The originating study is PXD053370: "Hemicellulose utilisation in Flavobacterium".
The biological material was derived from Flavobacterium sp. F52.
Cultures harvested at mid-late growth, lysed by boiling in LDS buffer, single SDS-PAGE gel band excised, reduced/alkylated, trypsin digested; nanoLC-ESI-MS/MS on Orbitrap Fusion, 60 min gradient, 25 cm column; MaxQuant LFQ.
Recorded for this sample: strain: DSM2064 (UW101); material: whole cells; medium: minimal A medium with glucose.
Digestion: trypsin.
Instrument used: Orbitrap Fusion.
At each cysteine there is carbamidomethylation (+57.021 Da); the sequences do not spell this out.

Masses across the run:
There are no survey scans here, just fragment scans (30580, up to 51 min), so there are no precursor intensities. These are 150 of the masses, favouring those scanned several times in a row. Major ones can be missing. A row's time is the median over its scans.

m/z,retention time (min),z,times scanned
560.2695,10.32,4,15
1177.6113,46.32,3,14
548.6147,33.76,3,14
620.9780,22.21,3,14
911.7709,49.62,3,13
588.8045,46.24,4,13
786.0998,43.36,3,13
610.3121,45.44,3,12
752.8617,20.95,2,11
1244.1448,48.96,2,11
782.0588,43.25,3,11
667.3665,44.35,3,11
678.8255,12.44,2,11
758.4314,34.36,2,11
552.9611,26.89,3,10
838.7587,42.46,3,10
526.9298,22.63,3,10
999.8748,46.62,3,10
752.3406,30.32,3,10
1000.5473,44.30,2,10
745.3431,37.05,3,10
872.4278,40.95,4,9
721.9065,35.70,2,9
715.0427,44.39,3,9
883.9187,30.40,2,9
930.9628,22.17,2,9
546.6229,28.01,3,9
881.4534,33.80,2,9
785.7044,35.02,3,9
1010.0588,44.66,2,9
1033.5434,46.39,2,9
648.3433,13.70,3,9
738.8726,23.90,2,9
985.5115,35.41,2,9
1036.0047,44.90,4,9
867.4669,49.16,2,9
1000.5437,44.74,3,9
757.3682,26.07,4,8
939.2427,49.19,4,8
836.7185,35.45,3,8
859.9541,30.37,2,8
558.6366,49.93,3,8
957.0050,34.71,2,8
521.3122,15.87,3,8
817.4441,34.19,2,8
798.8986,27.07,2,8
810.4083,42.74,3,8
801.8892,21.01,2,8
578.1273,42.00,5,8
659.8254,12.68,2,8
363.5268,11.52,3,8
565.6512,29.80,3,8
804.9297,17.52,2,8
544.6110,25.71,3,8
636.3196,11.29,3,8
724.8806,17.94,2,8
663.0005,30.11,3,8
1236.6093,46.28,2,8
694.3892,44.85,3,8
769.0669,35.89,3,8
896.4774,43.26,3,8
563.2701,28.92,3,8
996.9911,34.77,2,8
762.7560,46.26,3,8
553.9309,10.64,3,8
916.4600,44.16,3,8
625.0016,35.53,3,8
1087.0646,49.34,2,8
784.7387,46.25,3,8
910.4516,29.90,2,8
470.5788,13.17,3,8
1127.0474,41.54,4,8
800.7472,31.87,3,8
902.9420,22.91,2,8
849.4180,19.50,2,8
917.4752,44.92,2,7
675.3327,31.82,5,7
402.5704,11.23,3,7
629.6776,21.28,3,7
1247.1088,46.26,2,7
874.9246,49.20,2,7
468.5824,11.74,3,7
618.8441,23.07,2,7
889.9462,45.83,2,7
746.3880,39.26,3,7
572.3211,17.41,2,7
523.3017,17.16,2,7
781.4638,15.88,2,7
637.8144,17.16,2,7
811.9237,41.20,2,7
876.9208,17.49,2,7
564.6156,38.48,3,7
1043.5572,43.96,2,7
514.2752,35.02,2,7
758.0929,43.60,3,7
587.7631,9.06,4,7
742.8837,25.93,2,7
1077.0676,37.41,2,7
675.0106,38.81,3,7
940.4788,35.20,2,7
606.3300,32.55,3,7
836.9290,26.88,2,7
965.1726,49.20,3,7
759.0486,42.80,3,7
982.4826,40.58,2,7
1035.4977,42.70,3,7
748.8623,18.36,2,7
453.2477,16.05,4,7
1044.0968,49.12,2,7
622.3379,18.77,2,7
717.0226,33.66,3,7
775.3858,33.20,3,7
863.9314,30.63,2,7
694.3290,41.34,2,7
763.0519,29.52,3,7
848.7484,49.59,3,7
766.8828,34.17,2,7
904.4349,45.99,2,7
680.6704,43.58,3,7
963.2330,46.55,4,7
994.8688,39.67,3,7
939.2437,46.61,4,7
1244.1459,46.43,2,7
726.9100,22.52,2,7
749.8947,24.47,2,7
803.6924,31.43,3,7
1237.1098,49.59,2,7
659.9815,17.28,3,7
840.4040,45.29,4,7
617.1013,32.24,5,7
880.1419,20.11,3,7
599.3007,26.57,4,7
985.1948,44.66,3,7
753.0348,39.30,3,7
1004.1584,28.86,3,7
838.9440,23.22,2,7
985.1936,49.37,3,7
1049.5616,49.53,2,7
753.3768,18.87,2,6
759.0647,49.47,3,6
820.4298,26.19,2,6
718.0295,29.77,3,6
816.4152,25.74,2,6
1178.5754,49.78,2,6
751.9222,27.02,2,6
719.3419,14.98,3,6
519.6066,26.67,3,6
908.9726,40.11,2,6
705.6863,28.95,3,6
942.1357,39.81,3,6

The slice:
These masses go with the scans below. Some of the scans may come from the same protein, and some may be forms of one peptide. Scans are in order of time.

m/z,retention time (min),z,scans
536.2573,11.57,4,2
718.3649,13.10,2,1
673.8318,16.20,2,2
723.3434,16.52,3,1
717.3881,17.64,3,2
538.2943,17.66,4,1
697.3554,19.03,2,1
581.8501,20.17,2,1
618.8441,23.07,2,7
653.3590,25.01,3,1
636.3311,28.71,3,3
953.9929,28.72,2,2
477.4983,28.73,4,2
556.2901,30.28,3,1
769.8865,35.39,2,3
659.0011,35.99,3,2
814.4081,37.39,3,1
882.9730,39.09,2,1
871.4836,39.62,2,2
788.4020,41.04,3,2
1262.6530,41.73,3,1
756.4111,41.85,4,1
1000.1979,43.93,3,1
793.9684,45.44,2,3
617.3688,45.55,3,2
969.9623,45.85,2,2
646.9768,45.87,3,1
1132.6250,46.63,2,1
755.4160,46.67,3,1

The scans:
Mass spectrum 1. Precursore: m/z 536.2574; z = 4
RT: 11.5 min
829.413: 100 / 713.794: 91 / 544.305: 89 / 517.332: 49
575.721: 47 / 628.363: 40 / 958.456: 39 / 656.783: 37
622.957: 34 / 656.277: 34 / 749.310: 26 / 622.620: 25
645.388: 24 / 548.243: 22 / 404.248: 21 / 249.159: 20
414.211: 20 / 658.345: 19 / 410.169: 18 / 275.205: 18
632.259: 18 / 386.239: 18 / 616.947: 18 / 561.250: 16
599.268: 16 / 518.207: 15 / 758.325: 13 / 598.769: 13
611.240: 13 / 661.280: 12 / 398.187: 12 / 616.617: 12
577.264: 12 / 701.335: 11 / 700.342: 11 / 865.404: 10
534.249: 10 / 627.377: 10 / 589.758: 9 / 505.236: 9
Assignment: YLHSQAHEETDDAQIEKK
ID confidence: 99%
Other possibilities: none
Annotation: 275.205 y(2); 404.248 y(3); 517.332 y(4); 645.388 y(5); 505.236 y(13)(3+); 622.620 y(16)(3+); 414.211 b(3); 700.342 b(6); 548.243 b(9)(2+); 598.769 b(10)(2+); 656.277 b(11)(2+); 713.794 b(12)(2+); 749.310 b(13)(2+); 386.239 y(3)-H2O; 627.377 y(5)-H2O; 628.363 y(5)-NH3; 589.758 b(10)-H2O(2+); 249.159 a(2); 599.268 b(10)(2+) M+1; 622.957 y(16)(3+) M+1; 656.783 b(11)(2+) M+1
Likely also present: LEGNNPGGSVK, 2+, precursor 536.27. Ions: 544.305 y(6); 658.345 y(7); 829.413 y(9); 958.456 y(10)

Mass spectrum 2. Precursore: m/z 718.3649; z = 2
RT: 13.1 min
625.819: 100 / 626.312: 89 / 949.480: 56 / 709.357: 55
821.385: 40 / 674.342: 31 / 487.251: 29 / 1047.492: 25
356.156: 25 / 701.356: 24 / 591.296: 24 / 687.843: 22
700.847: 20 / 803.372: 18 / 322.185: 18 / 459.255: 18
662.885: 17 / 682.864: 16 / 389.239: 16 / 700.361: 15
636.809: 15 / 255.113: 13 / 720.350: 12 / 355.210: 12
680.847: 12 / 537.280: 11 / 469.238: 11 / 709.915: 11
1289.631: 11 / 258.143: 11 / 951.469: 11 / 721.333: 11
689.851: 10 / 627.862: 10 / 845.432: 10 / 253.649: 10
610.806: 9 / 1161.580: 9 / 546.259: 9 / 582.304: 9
Assignment: GQSTIKTESDIEK
ID confidence: 99%
Other possibilities: none
Annotation: 389.239 y(3); 591.296 y(5); 720.350 y(6); 821.385 y(7); 949.480 y(8); 582.304 y(10)(2+); 625.819 y(11)(2+); 689.851 y(12)(2+); 487.251 b(5); 845.432 b(8); 1047.492 b(10); 1289.631 b(12); 258.143 y(2)-H2O; 803.372 y(7)-H2O; 680.847 y(12)-H2O(2+); 255.113 b(3)-H2O; 356.156 b(4)-H2O; 469.238 b(5)-H2O; 636.809 b(12)-NH3(2+); 459.255 a(5); 709.357 parent-H2O(2+)

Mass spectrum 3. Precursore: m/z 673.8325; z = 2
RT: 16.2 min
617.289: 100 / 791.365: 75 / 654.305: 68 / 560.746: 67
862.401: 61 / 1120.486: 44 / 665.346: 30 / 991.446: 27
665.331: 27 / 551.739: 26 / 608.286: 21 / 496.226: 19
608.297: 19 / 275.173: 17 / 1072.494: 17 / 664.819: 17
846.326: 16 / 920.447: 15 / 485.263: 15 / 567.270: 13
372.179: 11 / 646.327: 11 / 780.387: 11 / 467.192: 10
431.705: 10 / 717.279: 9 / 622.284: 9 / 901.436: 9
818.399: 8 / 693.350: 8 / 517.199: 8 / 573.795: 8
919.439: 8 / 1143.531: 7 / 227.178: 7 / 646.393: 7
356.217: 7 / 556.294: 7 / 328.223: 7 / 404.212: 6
Assignment: LLEEAHSYEAGK
ID confidence: 99%
Other possibilities: none
Annotation: 275.173 y(3); 404.212 y(4); 567.270 y(5); 654.305 y(6); 791.365 y(7); 862.401 y(8); 431.705 y(8)(2+); 991.446 y(9); 496.226 y(9)(2+); 1120.486 y(10); 560.746 y(10)(2+); 617.289 y(11)(2+); 227.178 b(2); 356.217 b(3); 485.263 b(4); 556.294 b(5); 693.350 b(6); 780.387 b(7); 1072.494 b(9); 1143.531 b(10); 551.739 y(10)-H2O(2+); 608.286 y(11)-H2O(2+); 328.223 a(3); 664.819 parent-H2O(2+); 517.199 internal-HSYE

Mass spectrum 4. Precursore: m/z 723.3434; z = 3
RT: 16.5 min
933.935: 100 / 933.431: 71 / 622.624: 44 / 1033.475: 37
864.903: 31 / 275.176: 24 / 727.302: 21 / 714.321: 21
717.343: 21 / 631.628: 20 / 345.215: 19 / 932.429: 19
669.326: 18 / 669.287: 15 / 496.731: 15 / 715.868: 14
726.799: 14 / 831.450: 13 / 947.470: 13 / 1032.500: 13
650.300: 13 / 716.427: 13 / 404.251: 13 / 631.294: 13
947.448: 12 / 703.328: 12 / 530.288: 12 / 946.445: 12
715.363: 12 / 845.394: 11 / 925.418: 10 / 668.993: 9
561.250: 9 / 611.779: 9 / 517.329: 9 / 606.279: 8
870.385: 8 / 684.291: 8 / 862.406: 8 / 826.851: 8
Against scan 1, this peptide measures about 26.01 Da heavier. Shared peaks include that scan's y(3), y(4) and y(16)(3+). Shifted by that mass, divided by the ion's charge: scan 1's b(9)(2+) to 561.250, b(10)(2+) to 611.779, b(11)(2+) to 669.287, b(12)(2+) to 726.799.
Assignment: [Delta:H(2)C(2)]-YLHSQAHEETDDAQIEKK
ID confidence: 65%
Other possibilities: none
Annotation: 404.251 y(3); 517.329 y(4); 716.427 y(6); 831.450 y(7); 864.903 y(15)(2+); 933.431 y(16)(2+); 622.624 y(16)(3+); 496.731 b(8)(2+); 561.250 b(9)(2+); 611.779 b(10)(2+); 669.287 b(11)(2+); 726.799 b(12)(2+); 845.394 b(7)-H2O; 275.176 a(2); 717.343 parent-H2O(3+); 727.302 b(12)(2+) M+1; 933.935 y(16)(2+) M+1

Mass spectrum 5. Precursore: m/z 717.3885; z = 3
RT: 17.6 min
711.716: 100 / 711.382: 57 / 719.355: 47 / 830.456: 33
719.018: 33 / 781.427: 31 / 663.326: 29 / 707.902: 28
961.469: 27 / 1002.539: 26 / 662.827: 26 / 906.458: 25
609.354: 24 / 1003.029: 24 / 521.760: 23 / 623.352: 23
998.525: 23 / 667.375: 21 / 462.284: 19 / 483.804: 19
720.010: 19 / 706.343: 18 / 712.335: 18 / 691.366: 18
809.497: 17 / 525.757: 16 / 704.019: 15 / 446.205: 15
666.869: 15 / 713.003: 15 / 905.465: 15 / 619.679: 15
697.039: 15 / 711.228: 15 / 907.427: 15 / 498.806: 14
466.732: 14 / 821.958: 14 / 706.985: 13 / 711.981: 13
Assignment: RKVEILSPANHSVEVNTEK
ID confidence: 99%
Other possibilities: none
Annotation: 719.355 y(6); 905.465 y(8); 521.760 y(9)(2+); 662.827 y(12)(2+); 706.343 y(13)(2+); 462.284 b(8)(2+); 623.352 b(11)(2+); 666.869 b(12)(2+); 830.456 b(15)(2+); 1002.539 b(18)(2+); 809.497 b(7)-NH3; 707.902 b(13)-NH3(2+); 821.958 b(15)-NH3(2+); 711.382 parent-H2O(3+); 711.716 parent-NH3(3+); 663.326 y(12)(2+) M+1; 667.375 b(12)(2+) M+1

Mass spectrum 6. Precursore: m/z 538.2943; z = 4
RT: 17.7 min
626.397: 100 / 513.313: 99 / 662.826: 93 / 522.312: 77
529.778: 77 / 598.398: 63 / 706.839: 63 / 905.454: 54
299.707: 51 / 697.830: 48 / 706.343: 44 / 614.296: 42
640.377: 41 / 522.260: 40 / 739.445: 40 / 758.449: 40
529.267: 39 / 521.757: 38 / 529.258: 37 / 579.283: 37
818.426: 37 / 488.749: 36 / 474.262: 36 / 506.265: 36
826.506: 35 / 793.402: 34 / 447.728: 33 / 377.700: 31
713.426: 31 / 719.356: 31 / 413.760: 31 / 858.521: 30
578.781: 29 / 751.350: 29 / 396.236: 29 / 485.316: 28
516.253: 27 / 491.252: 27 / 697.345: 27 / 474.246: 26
Same neutral mass as scan 5, in a different charge state and at about the same time. Recurring here: scan 5's y(6), y(8), y(9)(2+), y(12)(2+) and y(13)(2+).
Assignment: RKVEILSPANHSVEVNTEK
ID confidence: 99%
Other possibilities: none
Annotation: 719.356 y(6); 818.426 y(7); 905.454 y(8); 521.757 y(9)(2+); 578.781 y(10)(2+); 614.296 y(11)(2+); 662.826 y(12)(2+); 706.343 y(13)(2+); 513.313 b(4); 626.397 b(5); 826.506 b(7); 413.760 b(7)(2+); 697.830 y(13)-NH3(2+); 485.316 a(4); 598.398 a(5); 522.260 y(9)(2+) M+1; 579.283 y(10)(2+) M+1; 706.839 y(13)(2+) M+1

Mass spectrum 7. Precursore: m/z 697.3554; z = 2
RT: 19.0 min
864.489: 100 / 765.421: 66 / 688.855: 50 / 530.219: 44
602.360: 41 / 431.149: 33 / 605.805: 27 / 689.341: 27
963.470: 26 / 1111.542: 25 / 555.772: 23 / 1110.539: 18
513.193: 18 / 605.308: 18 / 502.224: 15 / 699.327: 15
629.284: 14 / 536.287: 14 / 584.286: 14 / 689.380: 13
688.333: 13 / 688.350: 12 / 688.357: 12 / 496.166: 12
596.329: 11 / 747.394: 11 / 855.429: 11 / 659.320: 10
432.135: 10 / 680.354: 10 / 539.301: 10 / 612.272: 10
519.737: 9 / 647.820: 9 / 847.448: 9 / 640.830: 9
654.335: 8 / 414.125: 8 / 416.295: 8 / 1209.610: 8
Assignment: SDNNVVYADIKR
ID confidence: 99%
Other possibilities: none
Annotation: 416.295 y(3); 602.360 y(5); 765.421 y(6); 864.489 y(7); 539.301 y(9)(2+); 596.329 y(10)(2+); 431.149 b(4); 530.219 b(5); 629.284 b(6); 414.125 b(4)-NH3; 513.193 b(5)-NH3; 502.224 a(5); 688.350 parent-H2O(2+)
Likely also present: IAVFSENADTAKK, 2+, precursor 697.36. Ions: 747.394 y(7); 963.470 y(9); 1110.539 y(10); 1209.610 y(11)

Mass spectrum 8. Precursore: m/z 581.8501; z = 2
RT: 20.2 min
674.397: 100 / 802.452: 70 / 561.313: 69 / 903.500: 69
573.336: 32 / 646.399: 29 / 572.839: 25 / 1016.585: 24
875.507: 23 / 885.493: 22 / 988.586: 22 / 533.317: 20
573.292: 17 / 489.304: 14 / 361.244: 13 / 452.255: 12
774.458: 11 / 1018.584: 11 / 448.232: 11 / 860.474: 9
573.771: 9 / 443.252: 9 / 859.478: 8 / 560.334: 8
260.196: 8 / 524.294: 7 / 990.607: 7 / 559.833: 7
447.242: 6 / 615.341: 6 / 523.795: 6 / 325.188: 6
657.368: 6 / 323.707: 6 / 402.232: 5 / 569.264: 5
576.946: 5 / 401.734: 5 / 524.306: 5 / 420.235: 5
Assignment: RQYIIQTIK
ID confidence: 99%
Other possibilities: none
Annotation: 260.196 y(2); 361.244 y(3); 489.304 y(4); 448.232 b(3); 561.313 b(4); 674.397 b(5); 802.452 b(6); 401.734 b(6)(2+); 903.500 b(7); 452.255 b(7)(2+); 1016.585 b(8); 988.586 y(8)-H2O; 657.368 b(5)-NH3; 885.493 b(7)-H2O; 443.252 b(7)-H2O(2+); 420.235 a(3); 533.317 a(4); 646.399 a(5); 774.458 a(6); 875.507 a(7); 572.839 parent-H2O(2+); 573.336 parent-NH3(2+)

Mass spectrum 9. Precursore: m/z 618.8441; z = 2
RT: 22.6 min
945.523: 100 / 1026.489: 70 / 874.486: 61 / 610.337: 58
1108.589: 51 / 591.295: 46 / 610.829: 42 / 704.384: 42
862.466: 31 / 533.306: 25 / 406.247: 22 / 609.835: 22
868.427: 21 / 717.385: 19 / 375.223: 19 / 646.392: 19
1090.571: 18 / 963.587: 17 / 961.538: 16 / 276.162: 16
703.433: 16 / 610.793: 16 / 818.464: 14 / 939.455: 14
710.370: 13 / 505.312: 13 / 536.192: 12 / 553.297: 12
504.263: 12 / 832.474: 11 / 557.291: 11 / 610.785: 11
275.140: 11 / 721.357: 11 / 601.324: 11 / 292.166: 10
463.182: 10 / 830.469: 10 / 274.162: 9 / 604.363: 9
Assignment: KYAGIISEVEK
ID confidence: 99%
Other possibilities: none
Annotation: 375.223 y(3); 504.263 y(4); 591.295 y(5); 704.384 y(6); 874.486 y(8); 945.523 y(9); 1108.589 y(10); 292.166 b(2); 533.306 b(5); 646.392 b(6); 862.466 b(8); 961.538 b(9); 1090.571 b(10); 275.140 b(2)-NH3; 505.312 a(5); 609.835 parent-H2O(2+); 610.337 parent-NH3(2+)

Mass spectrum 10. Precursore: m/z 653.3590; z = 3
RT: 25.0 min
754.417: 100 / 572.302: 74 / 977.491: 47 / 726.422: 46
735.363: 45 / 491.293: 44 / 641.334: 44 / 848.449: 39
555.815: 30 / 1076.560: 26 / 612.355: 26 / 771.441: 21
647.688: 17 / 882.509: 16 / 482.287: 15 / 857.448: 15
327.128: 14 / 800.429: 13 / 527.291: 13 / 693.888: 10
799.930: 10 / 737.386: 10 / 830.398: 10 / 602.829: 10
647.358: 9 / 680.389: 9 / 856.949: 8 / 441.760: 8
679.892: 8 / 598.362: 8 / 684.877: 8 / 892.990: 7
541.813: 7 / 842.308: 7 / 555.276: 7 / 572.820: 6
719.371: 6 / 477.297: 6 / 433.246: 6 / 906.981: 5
Assignment: LRQENIKVELYPDNVK
ID confidence: 99%
Other possibilities: none
Annotation: 572.302 y(5); 735.363 y(6); 848.449 y(7); 977.491 y(8); 1076.560 y(9); 602.829 y(10)(2+); 527.291 b(4); 641.334 b(5); 754.417 b(6); 882.509 b(7); 441.760 b(7)(2+); 491.293 b(8)(2+); 555.815 b(9)(2+); 612.355 b(10)(2+); 693.888 b(11)(2+); 799.930 b(13)(2+); 856.949 b(14)(2+); 555.276 y(5)-NH3; 737.386 b(6)-NH3; 433.246 b(7)-NH3(2+); 482.287 b(8)-H2O(2+); 684.877 b(11)-H2O(2+); 726.422 a(6); 647.358 parent-H2O(3+); 647.688 parent-NH3(3+); 327.128 internal-PDN; 800.429 b(13)(2+) M+1; 857.448 b(14)(2+) M+1

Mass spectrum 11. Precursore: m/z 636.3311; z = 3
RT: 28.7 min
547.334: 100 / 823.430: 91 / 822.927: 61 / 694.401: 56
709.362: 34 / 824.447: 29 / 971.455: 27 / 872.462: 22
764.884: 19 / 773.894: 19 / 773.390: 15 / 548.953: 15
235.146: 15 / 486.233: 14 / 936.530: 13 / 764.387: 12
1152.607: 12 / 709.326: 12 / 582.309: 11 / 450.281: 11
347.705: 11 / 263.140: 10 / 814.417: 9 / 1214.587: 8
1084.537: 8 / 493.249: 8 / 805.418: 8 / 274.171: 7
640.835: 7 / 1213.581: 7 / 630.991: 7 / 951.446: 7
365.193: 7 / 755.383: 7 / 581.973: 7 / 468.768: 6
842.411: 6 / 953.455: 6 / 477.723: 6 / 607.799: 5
Assignment: YVVQHQSEIEFPFKR
ID confidence: 99%
Other possibilities: none
Annotation: 450.281 y(3); 547.334 y(4); 274.171 y(4)(2+); 694.401 y(5); 347.705 y(5)(2+); 936.530 y(7); 468.768 y(7)(2+); 1152.607 y(9); 640.835 y(10)(2+); 709.362 y(11)(2+); 773.390 y(12)(2+); 822.927 y(13)(2+); 548.953 y(13)(3+); 872.462 y(14)(2+); 581.973 y(14)(3+); 263.140 b(2); 755.383 b(6); 842.411 b(7); 971.455 b(8); 486.233 b(8)(2+); 1084.537 b(9); 1213.581 b(10); 764.387 y(12)-H2O(2+); 764.884 y(12)-NH3(2+); 814.417 y(13)-NH3(2+); 477.723 b(8)-NH3(2+); 235.146 a(2); 365.193 internal-VQH; 493.249 internal-VQHQ; 582.309 y(14)(3+) M+1; 773.894 y(12)(2+) M+1; 823.430 y(13)(2+) M+1; 1214.587 b(10) M+1

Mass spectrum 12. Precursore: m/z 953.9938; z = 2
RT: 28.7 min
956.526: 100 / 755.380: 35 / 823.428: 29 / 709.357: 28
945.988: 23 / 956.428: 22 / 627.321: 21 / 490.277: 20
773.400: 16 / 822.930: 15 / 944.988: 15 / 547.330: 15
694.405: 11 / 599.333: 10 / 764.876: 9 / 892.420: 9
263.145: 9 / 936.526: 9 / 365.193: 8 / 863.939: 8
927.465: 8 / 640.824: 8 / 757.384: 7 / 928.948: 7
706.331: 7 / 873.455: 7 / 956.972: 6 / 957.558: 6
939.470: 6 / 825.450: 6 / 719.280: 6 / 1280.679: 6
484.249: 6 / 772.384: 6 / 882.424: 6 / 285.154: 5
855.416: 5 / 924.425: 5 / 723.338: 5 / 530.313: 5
The same neutral mass as scan 11, at another charge and at about the same time. Shared peaks include that scan's b(6), y(4), y(5), y(7), y(10)(2+), y(11)(2+), y(12)(2+) and y(13)(2+).
Assignment: YVVQHQSEIEFPFKR
ID confidence: 99%
Other possibilities: none
Annotation: 547.330 y(4); 694.405 y(5); 936.526 y(7); 1280.679 y(10); 640.824 y(10)(2+); 709.357 y(11)(2+); 773.400 y(12)(2+); 822.930 y(13)(2+); 627.321 b(5); 755.380 b(6); 530.313 y(4)-NH3; 764.876 y(12)-NH3(2+); 863.939 y(14)-NH3(2+); 944.988 parent-H2O(2+); 365.193 internal-VQH; 823.428 y(13)(2+) M+1

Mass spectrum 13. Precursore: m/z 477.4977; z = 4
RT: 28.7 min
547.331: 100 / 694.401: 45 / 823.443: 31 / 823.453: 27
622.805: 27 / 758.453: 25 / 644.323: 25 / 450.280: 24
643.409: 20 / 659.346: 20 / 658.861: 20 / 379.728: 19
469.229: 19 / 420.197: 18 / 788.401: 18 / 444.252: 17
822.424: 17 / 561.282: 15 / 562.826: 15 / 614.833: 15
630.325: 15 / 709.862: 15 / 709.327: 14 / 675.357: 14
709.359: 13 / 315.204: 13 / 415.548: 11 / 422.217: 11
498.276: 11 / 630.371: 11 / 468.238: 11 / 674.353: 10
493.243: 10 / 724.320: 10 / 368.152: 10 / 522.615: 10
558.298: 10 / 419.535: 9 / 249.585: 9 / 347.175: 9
The same neutral mass as scan 11, in a different charge state and at about the same time. Recurring here: that scan's y(3), y(4), y(5) and y(11)(2+).
Assignment: YVVQHQSEIEFPFKR
ID confidence: 90%
Other possibilities: none
Annotation: 450.280 y(3); 547.331 y(4); 694.401 y(5); 823.443 y(6); 709.359 y(11)(2+); 709.862 y(11)(2+) M+1

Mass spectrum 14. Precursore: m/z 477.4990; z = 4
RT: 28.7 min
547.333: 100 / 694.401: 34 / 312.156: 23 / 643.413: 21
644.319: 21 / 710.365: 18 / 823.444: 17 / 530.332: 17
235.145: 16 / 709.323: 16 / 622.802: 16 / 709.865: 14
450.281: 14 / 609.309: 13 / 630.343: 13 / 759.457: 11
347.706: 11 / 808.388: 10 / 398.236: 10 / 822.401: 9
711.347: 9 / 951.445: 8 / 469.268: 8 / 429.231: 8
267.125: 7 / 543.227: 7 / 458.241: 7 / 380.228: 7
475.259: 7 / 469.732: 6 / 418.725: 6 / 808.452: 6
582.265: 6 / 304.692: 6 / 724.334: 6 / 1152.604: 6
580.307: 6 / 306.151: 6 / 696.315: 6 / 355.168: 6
The same neutral mass as scan 11, in a different charge state and at about the same time. Recurring here: that scan's y(3), y(4), y(5), y(5)(2+) and y(9).
Assignment: YVVQHQSEIEFPFKR
ID confidence: 90%
Other possibilities: none
Annotation: 450.281 y(3); 547.333 y(4); 694.401 y(5); 347.706 y(5)(2+); 823.444 y(6); 1152.604 y(9); 609.309 b(5)-H2O; 235.145 a(2)

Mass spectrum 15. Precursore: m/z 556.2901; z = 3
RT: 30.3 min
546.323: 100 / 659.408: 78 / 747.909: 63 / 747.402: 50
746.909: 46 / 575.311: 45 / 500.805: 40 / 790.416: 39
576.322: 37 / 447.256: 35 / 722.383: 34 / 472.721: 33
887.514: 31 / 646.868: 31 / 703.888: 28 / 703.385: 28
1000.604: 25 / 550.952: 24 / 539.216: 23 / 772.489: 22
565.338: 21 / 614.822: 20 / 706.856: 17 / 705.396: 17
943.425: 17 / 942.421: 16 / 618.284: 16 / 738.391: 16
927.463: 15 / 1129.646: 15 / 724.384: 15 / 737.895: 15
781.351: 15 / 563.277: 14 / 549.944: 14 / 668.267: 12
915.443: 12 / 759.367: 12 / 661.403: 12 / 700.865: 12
Assignment: SSSNYQIDLLVGDKK
ID confidence: 99%
Other possibilities: none
Annotation: 447.256 y(4); 546.323 y(5); 659.408 y(6); 772.489 y(7); 887.514 y(8); 1000.604 y(9); 500.805 y(9)(2+); 703.385 y(12)(2+); 746.909 y(13)(2+); 790.416 y(14)(2+); 539.216 b(5); 737.895 y(13)-H2O(2+); 738.391 y(13)-NH3(2+); 703.888 y(12)(2+) M+1

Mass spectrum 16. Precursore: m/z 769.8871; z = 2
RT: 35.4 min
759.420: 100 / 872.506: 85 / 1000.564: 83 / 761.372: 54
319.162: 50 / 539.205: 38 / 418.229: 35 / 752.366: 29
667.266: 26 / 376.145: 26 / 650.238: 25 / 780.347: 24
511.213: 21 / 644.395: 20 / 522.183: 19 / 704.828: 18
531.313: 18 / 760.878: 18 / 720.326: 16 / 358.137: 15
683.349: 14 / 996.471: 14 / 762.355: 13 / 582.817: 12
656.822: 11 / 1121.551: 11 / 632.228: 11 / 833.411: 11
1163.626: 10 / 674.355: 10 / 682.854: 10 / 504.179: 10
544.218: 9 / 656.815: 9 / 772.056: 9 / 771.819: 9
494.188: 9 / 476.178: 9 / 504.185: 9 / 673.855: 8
Against scan 15, the neutral mass is about 128.09 Da lighter. Recurring here: scan 15's b(5). Shifted by that mass: scan 15's y(4) to 319.162 (y(3) here), y(5) to 418.229 (y(4) here), y(6) to 531.313 (y(5) here), y(7) to 644.395 (y(6) here), y(8) to 759.420 (y(7) here).
Assignment: SSSNYQIDLLVGDK
ID confidence: 99%
Other possibilities: none
Annotation: 319.162 y(3); 418.229 y(4); 531.313 y(5); 644.395 y(6); 759.420 y(7); 872.506 y(8); 1000.564 y(9); 1163.626 y(10); 682.854 y(12)(2+); 376.145 b(4); 539.205 b(5); 667.266 b(6); 780.347 b(7); 1121.551 b(10); 673.855 y(12)-H2O(2+); 358.137 b(4)-H2O; 522.183 b(5)-NH3; 650.238 b(6)-NH3; 511.213 a(5); 760.878 parent-H2O(2+); 761.372 parent-NH3(2+); 674.355 y(12)-H2O(2+) M+1

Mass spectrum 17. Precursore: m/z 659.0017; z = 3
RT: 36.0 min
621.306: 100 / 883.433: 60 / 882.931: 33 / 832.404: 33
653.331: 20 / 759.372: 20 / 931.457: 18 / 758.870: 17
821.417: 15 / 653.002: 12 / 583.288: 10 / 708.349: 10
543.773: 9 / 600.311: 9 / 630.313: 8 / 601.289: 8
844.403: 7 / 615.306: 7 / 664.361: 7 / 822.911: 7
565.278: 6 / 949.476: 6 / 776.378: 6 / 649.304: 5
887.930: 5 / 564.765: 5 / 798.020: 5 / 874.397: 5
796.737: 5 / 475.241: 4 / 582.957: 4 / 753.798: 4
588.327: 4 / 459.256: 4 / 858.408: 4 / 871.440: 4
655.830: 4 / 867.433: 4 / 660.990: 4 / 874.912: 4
Assignment: LPTFTSEIHQSLSNCLK
ID confidence: 99%
Other possibilities: none
Annotation: 621.306 y(5); 821.417 y(7); 949.476 y(8); 475.241 y(8)(2+); 543.773 y(9)(2+); 600.311 y(10)(2+); 708.349 y(12)(2+); 758.870 y(13)(2+); 832.404 y(14)(2+); 882.931 y(15)(2+); 931.457 y(16)(2+); 459.256 b(4); 776.378 b(7); 858.408 b(15)(2+); 655.830 y(11)-H2O(2+); 871.440 b(8)-H2O; 653.002 parent-H2O(3+); 653.331 parent-NH3(3+); 759.372 y(13)(2+) M+1; 883.433 y(15)(2+) M+1

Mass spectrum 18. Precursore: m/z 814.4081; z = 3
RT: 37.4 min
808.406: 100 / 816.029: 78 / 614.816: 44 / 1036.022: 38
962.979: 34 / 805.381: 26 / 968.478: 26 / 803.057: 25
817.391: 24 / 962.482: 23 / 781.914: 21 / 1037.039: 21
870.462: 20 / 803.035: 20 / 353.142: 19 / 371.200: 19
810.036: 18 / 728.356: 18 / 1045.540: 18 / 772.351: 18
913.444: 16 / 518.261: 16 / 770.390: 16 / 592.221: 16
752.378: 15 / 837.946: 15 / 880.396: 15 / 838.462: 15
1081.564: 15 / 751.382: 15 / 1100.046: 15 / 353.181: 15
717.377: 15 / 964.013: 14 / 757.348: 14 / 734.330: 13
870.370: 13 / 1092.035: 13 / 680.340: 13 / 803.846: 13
Assignment: ELQFVSKPDKFEILNHYYGN
ID confidence: 90%
Other possibilities: none
Annotation: 353.142 y(3); 880.396 y(7); 805.381 y(13)(2+); 962.482 y(16)(2+); 1036.022 y(17)(2+); 1100.046 y(18)(2+); 371.200 b(3); 518.261 b(4); 837.946 b(14)(2+); 353.181 b(3)-H2O; 808.406 parent-H2O(3+); 962.979 y(16)(2+) M+1

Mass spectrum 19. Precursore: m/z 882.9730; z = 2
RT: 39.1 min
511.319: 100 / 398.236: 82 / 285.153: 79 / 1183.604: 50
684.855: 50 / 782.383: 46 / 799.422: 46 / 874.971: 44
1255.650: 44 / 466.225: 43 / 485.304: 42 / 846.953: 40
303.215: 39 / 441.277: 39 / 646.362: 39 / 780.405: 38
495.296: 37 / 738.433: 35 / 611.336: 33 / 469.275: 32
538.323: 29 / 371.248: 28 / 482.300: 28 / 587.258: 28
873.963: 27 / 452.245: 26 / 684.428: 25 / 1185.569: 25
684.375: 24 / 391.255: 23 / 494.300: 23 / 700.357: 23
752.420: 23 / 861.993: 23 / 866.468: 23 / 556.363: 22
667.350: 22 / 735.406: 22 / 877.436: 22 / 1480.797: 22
Assignment: GLNIIATSTIDEFSKR
ID confidence: 90%
Other possibilities: none
Annotation: 303.215 y(2); 1183.604 y(10); 684.375 y(12)(2+); 1480.797 y(13); 285.153 b(3); 398.236 b(4); 511.319 b(5); 877.436 y(7)-NH3; 494.300 b(5)-NH3; 752.420 b(8)-H2O; 873.963 parent-H2O(2+)

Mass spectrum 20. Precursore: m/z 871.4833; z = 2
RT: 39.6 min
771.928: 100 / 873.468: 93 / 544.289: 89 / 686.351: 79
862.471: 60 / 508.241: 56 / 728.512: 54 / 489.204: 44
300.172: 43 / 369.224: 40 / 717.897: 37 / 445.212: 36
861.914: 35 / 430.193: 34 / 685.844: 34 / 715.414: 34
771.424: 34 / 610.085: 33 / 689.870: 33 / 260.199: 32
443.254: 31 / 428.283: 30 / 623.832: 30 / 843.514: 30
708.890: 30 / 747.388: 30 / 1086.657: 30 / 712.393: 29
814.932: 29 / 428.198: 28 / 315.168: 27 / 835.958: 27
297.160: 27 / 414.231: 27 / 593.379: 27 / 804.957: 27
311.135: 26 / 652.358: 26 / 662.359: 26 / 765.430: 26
Assignment: ISNVELDNELKNIIK
ID confidence: 90%
Other possibilities: none
Annotation: 260.199 y(2); 728.512 y(6); 771.424 y(13)(2+); 814.932 y(14)(2+); 315.168 b(3); 414.231 b(4); 297.160 b(3)-H2O; 862.471 parent-H2O(2+)

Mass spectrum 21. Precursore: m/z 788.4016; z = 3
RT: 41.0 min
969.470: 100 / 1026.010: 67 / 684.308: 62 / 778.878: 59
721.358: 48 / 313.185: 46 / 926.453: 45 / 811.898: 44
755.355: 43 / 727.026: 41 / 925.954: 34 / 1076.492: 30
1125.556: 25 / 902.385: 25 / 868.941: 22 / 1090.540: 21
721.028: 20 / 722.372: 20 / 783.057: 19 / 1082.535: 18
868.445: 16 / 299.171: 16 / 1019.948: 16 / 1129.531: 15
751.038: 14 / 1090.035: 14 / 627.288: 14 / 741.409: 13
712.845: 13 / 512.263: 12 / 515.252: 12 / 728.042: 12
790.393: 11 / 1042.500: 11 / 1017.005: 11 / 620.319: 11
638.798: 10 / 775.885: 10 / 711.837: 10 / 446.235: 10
Assignment: IAQLSDLLSSSEEGMKGVEELK
ID confidence: 90%
Other possibilities: none
Annotation: 711.837 y(13)(2+); 755.355 y(14)(2+); 811.898 y(15)(2+); 868.445 y(16)(2+); 925.954 y(17)(2+); 969.470 y(18)(2+); 1026.010 y(19)(2+); 1090.035 y(20)(2+); 727.026 y(20)(3+); 1125.556 y(21)(2+); 313.185 b(3); 741.409 b(7); 1017.005 y(19)-H2O(2+); 868.941 y(16)(2+) M+1; 926.453 y(17)(2+) M+1; 1090.540 y(20)(2+) M+1

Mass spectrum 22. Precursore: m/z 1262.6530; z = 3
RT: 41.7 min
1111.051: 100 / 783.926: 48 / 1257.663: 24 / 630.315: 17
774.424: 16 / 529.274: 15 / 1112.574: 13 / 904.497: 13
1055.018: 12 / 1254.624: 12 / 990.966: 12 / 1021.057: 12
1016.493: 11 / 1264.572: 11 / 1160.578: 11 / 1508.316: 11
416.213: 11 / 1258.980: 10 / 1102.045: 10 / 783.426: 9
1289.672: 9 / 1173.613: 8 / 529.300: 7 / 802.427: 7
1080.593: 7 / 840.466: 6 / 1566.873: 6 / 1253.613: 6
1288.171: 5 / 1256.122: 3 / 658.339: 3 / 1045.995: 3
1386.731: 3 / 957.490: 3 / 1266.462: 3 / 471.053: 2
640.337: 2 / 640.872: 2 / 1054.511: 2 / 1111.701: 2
Assignment: SQSLIEDEIPVKENYAYQIPTSPLIVEVTPQER
ID confidence: 90%
Other possibilities: none
Annotation: 529.274 y(4); 630.315 y(5); 957.490 y(8); 640.872 y(11)(2+); 783.426 y(14)(2+); 1021.057 y(18)(2+); 1288.171 y(22)(2+); 416.213 b(4); 529.300 b(5); 658.339 b(6); 1054.511 b(18)(2+); 1111.051 b(19)(2+); 1253.613 b(22)(2+); 774.424 y(14)-H2O(2+); 640.337 b(6)-H2O; 1045.995 b(18)-NH3(2+); 1102.045 b(19)-H2O(2+)

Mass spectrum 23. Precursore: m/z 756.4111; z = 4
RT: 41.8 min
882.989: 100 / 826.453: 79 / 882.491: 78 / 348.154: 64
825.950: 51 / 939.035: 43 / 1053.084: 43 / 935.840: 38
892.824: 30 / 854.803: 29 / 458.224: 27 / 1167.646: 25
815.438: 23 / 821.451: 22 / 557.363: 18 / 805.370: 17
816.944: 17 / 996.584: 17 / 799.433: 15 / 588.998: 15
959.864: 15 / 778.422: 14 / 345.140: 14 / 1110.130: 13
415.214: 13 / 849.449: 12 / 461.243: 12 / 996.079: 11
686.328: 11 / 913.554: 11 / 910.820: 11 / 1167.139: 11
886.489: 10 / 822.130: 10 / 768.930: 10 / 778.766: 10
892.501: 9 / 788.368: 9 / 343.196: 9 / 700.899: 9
Assignment: FAELTQDIDLIIGGHTHTFLDKPTIVK
ID confidence: 90%
Other possibilities: none
Annotation: 557.363 y(5); 913.554 y(8); 768.930 y(13)(2+); 825.950 y(15)(2+); 882.491 y(16)(2+); 939.035 y(17)(2+); 1053.084 y(19)(2+); 1167.139 y(21)(2+); 778.422 y(21)(3+); 854.803 y(23)(3+); 892.501 y(24)(3+); 348.154 b(3); 461.243 b(4); 805.370 b(7); 816.944 y(15)-H2O(2+); 343.196 internal-LTQ; 345.140 internal-TQD; 415.214 internal-AELT; 458.224 internal-LTQD; 826.453 y(15)(2+) M+1; 882.989 y(16)(2+) M+1; 1167.646 y(21)(2+) M+1

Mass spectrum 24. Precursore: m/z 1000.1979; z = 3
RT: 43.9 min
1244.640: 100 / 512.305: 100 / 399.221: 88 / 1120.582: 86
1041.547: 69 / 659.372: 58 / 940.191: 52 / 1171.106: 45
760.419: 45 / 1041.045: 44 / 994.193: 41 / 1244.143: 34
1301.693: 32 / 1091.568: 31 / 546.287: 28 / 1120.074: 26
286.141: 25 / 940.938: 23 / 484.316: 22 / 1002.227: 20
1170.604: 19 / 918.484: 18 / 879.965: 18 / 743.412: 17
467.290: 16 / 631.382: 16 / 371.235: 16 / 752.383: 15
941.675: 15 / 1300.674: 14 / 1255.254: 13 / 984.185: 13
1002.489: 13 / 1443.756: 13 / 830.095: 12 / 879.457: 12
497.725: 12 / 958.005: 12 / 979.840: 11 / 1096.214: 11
Assignment: IGDIIFTGTPAGVGPVKPNDVLEGFLEDK
ID confidence: 90%
Other possibilities: none
Annotation: 752.383 y(13)(2+); 1041.045 y(20)(2+); 1091.568 y(21)(2+); 1120.074 y(22)(2+); 1170.604 y(23)(2+); 1244.143 y(24)(2+); 1300.674 y(25)(2+); 286.141 b(3); 399.221 b(4); 512.305 b(5); 659.372 b(6); 760.419 b(7); 918.484 b(9); 631.382 a(6); 994.193 parent-H2O(3+); 1041.547 y(20)(2+) M+1; 1171.106 y(23)(2+) M+1; 1244.640 y(24)(2+) M+1

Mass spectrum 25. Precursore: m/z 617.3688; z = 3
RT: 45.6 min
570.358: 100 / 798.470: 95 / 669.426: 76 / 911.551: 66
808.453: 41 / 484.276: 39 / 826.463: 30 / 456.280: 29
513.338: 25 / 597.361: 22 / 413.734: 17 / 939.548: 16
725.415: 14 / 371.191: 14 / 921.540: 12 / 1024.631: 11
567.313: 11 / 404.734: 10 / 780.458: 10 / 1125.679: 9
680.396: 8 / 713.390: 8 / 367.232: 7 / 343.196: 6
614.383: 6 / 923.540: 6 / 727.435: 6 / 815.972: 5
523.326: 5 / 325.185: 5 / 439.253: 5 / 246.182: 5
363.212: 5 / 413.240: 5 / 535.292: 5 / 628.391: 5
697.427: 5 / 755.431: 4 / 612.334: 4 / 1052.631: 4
Assignment: IAEGILQTLIEVGPGIVK
ID confidence: 99%
Other possibilities: none
Annotation: 246.182 y(2); 513.338 y(5); 570.358 y(6); 669.426 y(7); 798.470 y(8); 911.551 y(9); 456.280 y(9)(2+); 1024.631 y(10); 1125.679 y(11); 371.191 b(4); 484.276 b(5); 597.361 b(6); 725.415 b(7); 826.463 b(8); 939.548 b(9); 1052.631 b(10); 780.458 y(8)-H2O; 808.453 b(8)-H2O; 921.540 b(9)-H2O; 343.196 a(4); 325.185 internal-GPGI; 367.232 internal-PGIV; 413.240 internal-EGIL

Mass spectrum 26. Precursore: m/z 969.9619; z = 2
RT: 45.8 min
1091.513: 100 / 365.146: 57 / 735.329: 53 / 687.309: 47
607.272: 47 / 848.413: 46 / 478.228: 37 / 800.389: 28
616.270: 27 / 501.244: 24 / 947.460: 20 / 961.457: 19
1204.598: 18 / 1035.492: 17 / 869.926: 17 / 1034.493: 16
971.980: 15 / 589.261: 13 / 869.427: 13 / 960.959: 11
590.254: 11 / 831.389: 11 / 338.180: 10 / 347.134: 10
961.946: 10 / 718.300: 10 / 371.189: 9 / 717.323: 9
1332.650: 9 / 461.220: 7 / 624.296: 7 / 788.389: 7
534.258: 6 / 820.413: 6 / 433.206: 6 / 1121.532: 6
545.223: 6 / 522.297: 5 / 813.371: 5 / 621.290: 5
Assignment: NSYLEQLGSFLADYYR
ID confidence: 99%
Other possibilities: none
Annotation: 338.180 y(2); 501.244 y(3); 616.270 y(4); 687.309 y(5); 800.389 y(6); 947.460 y(7); 1034.493 y(8); 1091.513 y(9); 1204.598 y(10); 1332.650 y(11); 869.427 y(14)(2+); 365.146 b(3); 478.228 b(4); 607.272 b(5); 735.329 b(6); 848.413 b(7); 347.134 b(3)-H2O; 589.261 b(5)-H2O; 717.323 b(6)-H2O; 718.300 b(6)-NH3; 831.389 b(7)-NH3; 1121.532 b(10)-H2O; 820.413 a(7); 960.959 parent-H2O(2+); 961.457 parent-NH3(2+); 371.189 internal-LEQ; 534.258 internal-YLEQ; 869.926 y(14)(2+) M+1; 1035.492 y(8) M+1

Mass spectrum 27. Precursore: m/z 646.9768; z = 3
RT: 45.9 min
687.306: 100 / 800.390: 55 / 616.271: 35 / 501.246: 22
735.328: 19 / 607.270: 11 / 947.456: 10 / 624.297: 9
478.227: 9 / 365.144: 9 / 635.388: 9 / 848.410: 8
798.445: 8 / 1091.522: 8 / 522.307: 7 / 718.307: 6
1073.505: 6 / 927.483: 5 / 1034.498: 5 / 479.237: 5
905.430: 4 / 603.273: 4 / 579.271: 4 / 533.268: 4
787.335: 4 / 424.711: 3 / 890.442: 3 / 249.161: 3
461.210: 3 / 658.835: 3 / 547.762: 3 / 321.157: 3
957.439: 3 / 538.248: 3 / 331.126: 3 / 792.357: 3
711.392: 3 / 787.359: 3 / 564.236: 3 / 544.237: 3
Same neutral mass as scan 26, at another charge and at about the same time. The peaks in common include that scan's b(7), y(3), y(4), y(5), y(6), y(7), y(8) and y(9).
Assignment: NSYLEQLGSFLADYYR
ID confidence: 99%
Other possibilities: none
Annotation: 501.246 y(3); 616.271 y(4); 687.306 y(5); 800.390 y(6); 947.456 y(7); 1034.498 y(8); 1091.522 y(9); 365.144 b(3); 478.227 b(4); 607.270 b(5); 735.328 b(6); 848.410 b(7); 905.430 b(8); 321.157 y(2)-NH3; 1073.505 y(9)-H2O; 718.307 b(6)-NH3; 579.271 a(5)

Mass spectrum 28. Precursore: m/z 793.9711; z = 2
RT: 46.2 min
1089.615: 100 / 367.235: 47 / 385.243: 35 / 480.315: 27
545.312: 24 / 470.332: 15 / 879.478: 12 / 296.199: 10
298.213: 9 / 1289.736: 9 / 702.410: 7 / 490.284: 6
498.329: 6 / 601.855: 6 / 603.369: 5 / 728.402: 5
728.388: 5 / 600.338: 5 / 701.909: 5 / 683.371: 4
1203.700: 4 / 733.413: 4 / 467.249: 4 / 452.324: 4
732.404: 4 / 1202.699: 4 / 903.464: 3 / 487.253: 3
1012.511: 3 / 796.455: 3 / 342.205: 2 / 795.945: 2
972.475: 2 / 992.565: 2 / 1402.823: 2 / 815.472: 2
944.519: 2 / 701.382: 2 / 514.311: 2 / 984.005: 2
Assignment: AILSLPIFEITLEK
ID confidence: 99%
Other possibilities: none
Annotation: 490.284 y(4); 603.369 y(5); 732.404 y(6); 879.478 y(7); 992.565 y(8); 1089.615 y(9); 545.312 y(9)(2+); 1202.699 y(10); 601.855 y(10)(2+); 1289.736 y(11); 1402.823 y(12); 701.909 y(12)(2+); 298.213 b(3); 385.243 b(4); 498.329 b(5); 367.235 b(4)-H2O; 480.315 b(5)-H2O; 470.332 a(5); 487.253 internal-PIFE; 600.338 internal-PIFEI; 701.382 internal-PIFEIT; 702.410 y(12)(2+) M+1; 1203.700 y(10) M+1

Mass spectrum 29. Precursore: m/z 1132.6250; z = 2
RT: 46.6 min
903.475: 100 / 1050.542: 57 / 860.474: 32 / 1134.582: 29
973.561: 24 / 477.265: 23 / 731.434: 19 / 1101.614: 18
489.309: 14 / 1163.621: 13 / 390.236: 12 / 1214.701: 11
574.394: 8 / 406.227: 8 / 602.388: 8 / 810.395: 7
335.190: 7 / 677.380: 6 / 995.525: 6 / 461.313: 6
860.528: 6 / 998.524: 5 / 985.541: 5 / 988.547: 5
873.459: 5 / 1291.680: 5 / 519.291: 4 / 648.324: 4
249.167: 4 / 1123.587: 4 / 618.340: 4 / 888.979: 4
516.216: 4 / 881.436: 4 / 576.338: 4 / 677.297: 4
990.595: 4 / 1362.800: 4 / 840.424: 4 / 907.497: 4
Assignment: IYLVLEELQLFPETVAATSK
ID confidence: 99%
Other possibilities: none
Annotation: 335.190 y(3); 406.227 y(4); 477.265 y(5); 576.338 y(6); 677.380 y(7); 903.475 y(9); 1050.542 y(10); 1163.621 y(11); 1291.680 y(12); 390.236 b(3); 489.309 b(4); 602.388 b(5); 731.434 b(6); 860.474 b(7); 973.561 b(8); 1101.614 b(9); 1214.701 b(10); 985.541 y(18)-H2O(2+); 461.313 a(4); 574.394 a(5)

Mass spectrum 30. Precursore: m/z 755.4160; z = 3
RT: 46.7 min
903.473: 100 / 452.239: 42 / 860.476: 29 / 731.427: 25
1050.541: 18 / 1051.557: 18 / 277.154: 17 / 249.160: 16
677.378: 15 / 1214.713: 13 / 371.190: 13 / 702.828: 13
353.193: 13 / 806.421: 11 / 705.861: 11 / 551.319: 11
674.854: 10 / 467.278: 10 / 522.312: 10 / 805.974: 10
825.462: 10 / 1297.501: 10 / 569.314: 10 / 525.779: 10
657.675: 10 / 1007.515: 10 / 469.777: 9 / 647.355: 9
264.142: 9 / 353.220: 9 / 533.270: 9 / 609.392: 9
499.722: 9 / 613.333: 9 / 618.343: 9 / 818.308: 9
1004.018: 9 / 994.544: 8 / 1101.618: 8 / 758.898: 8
The same neutral mass as scan 29, at another charge and at about the same time. Shared peaks include scan 29's b(6), b(7), b(9), b(10), y(7), y(9) and y(10).
Assignment: IYLVLEELQLFPETVAATSK
ID confidence: 90%
Other possibilities: none
Annotation: 677.378 y(7); 806.421 y(8); 903.473 y(9); 452.239 y(9)(2+); 1050.541 y(10); 525.779 y(10)(2+); 994.544 y(18)(2+); 277.154 b(2); 731.427 b(6); 860.476 b(7); 1101.618 b(9); 1214.713 b(10); 758.898 y(14)-NH3(2+); 249.160 a(2); 371.190 internal-ELQ

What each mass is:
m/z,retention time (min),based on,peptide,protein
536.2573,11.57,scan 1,YLHSQAHEETDDAQIEKK,-
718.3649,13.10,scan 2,GQSTIKTESDIEK,purT
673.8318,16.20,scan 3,LLEEAHSYEAGK,-
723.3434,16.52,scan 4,[Delta:H(2)C(2)]-YLHSQAHEETDDAQIEKK (uncertain),-
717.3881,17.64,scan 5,RKVEILSPANHSVEVNTEK,-
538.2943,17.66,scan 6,RKVEILSPANHSVEVNTEK,-
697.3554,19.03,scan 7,SDNNVVYADIKR,"Metal-dependent hydrolase, endonuclease/exonuclease/phosphatase family (A0AAC9GID6)"
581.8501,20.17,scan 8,RQYIIQTIK,hisS
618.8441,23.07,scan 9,KYAGIISEVEK,-
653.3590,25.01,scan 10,LRQENIKVELYPDNVK,hisS
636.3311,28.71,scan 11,YVVQHQSEIEFPFKR,hisS
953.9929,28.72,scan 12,YVVQHQSEIEFPFKR,hisS
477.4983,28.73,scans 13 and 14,YVVQHQSEIEFPFKR,hisS
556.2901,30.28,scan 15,SSSNYQIDLLVGDKK,Uncharacterized protein (A0ABY0M408)
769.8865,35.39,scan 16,SSSNYQIDLLVGDK,Uncharacterized protein (A0ABY0M408)
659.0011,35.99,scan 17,LPTFTSEIHQSLSNCLK,Uncharacterized protein (A0ABY0M408)
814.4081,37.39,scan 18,ELQFVSKPDKFEILNHYYGN,-
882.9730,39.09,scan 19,GLNIIATSTIDEFSKR,-
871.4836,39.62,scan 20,ISNVELDNELKNIIK,-
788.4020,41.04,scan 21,IAQLSDLLSSSEEGMKGVEELK,hisS
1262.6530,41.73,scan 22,SQSLIEDEIPVKENYAYQIPTSPLIVEVTPQER,-
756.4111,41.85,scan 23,FAELTQDIDLIIGGHTHTFLDKPTIVK,-
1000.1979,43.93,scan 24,IGDIIFTGTPAGVGPVKPNDVLEGFLEDK,-
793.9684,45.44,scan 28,AILSLPIFEITLEK,purT
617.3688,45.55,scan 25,IAEGILQTLIEVGPGIVK,-
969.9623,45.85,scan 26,NSYLEQLGSFLADYYR,-
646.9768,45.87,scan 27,NSYLEQLGSFLADYYR,-
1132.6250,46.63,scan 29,IYLVLEELQLFPETVAATSK,hisS
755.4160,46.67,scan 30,IYLVLEELQLFPETVAATSK,hisS

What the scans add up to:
- Scans 2 and 28: 2 peptides of Formate-dependent phosphoribosylglycinamide formyltransferase (purT, A0AAC9CXQ6, Flavobacterium anhuiense). These scans cover residues 152-164 and 296-309 of its 386 residues.
- Scans 8, 10, 11, 12, 13, 14, 21, 29 and 30: 5 peptides of Histidine--tRNA ligase (hisS, A0AAC9D0Y0, Flavobacterium anhuiense). These scans cover residues 22-30, 128-142, 269-290, 367-386 and 407-422 of its 475 residues.
- Scans 15, 16 and 17: 3 peptides of Uncharacterized protein (SAMN02927916_4549, A0ABY0M408, Flavobacterium anhuiense). These scans cover residues 28-59 of its 101 residues.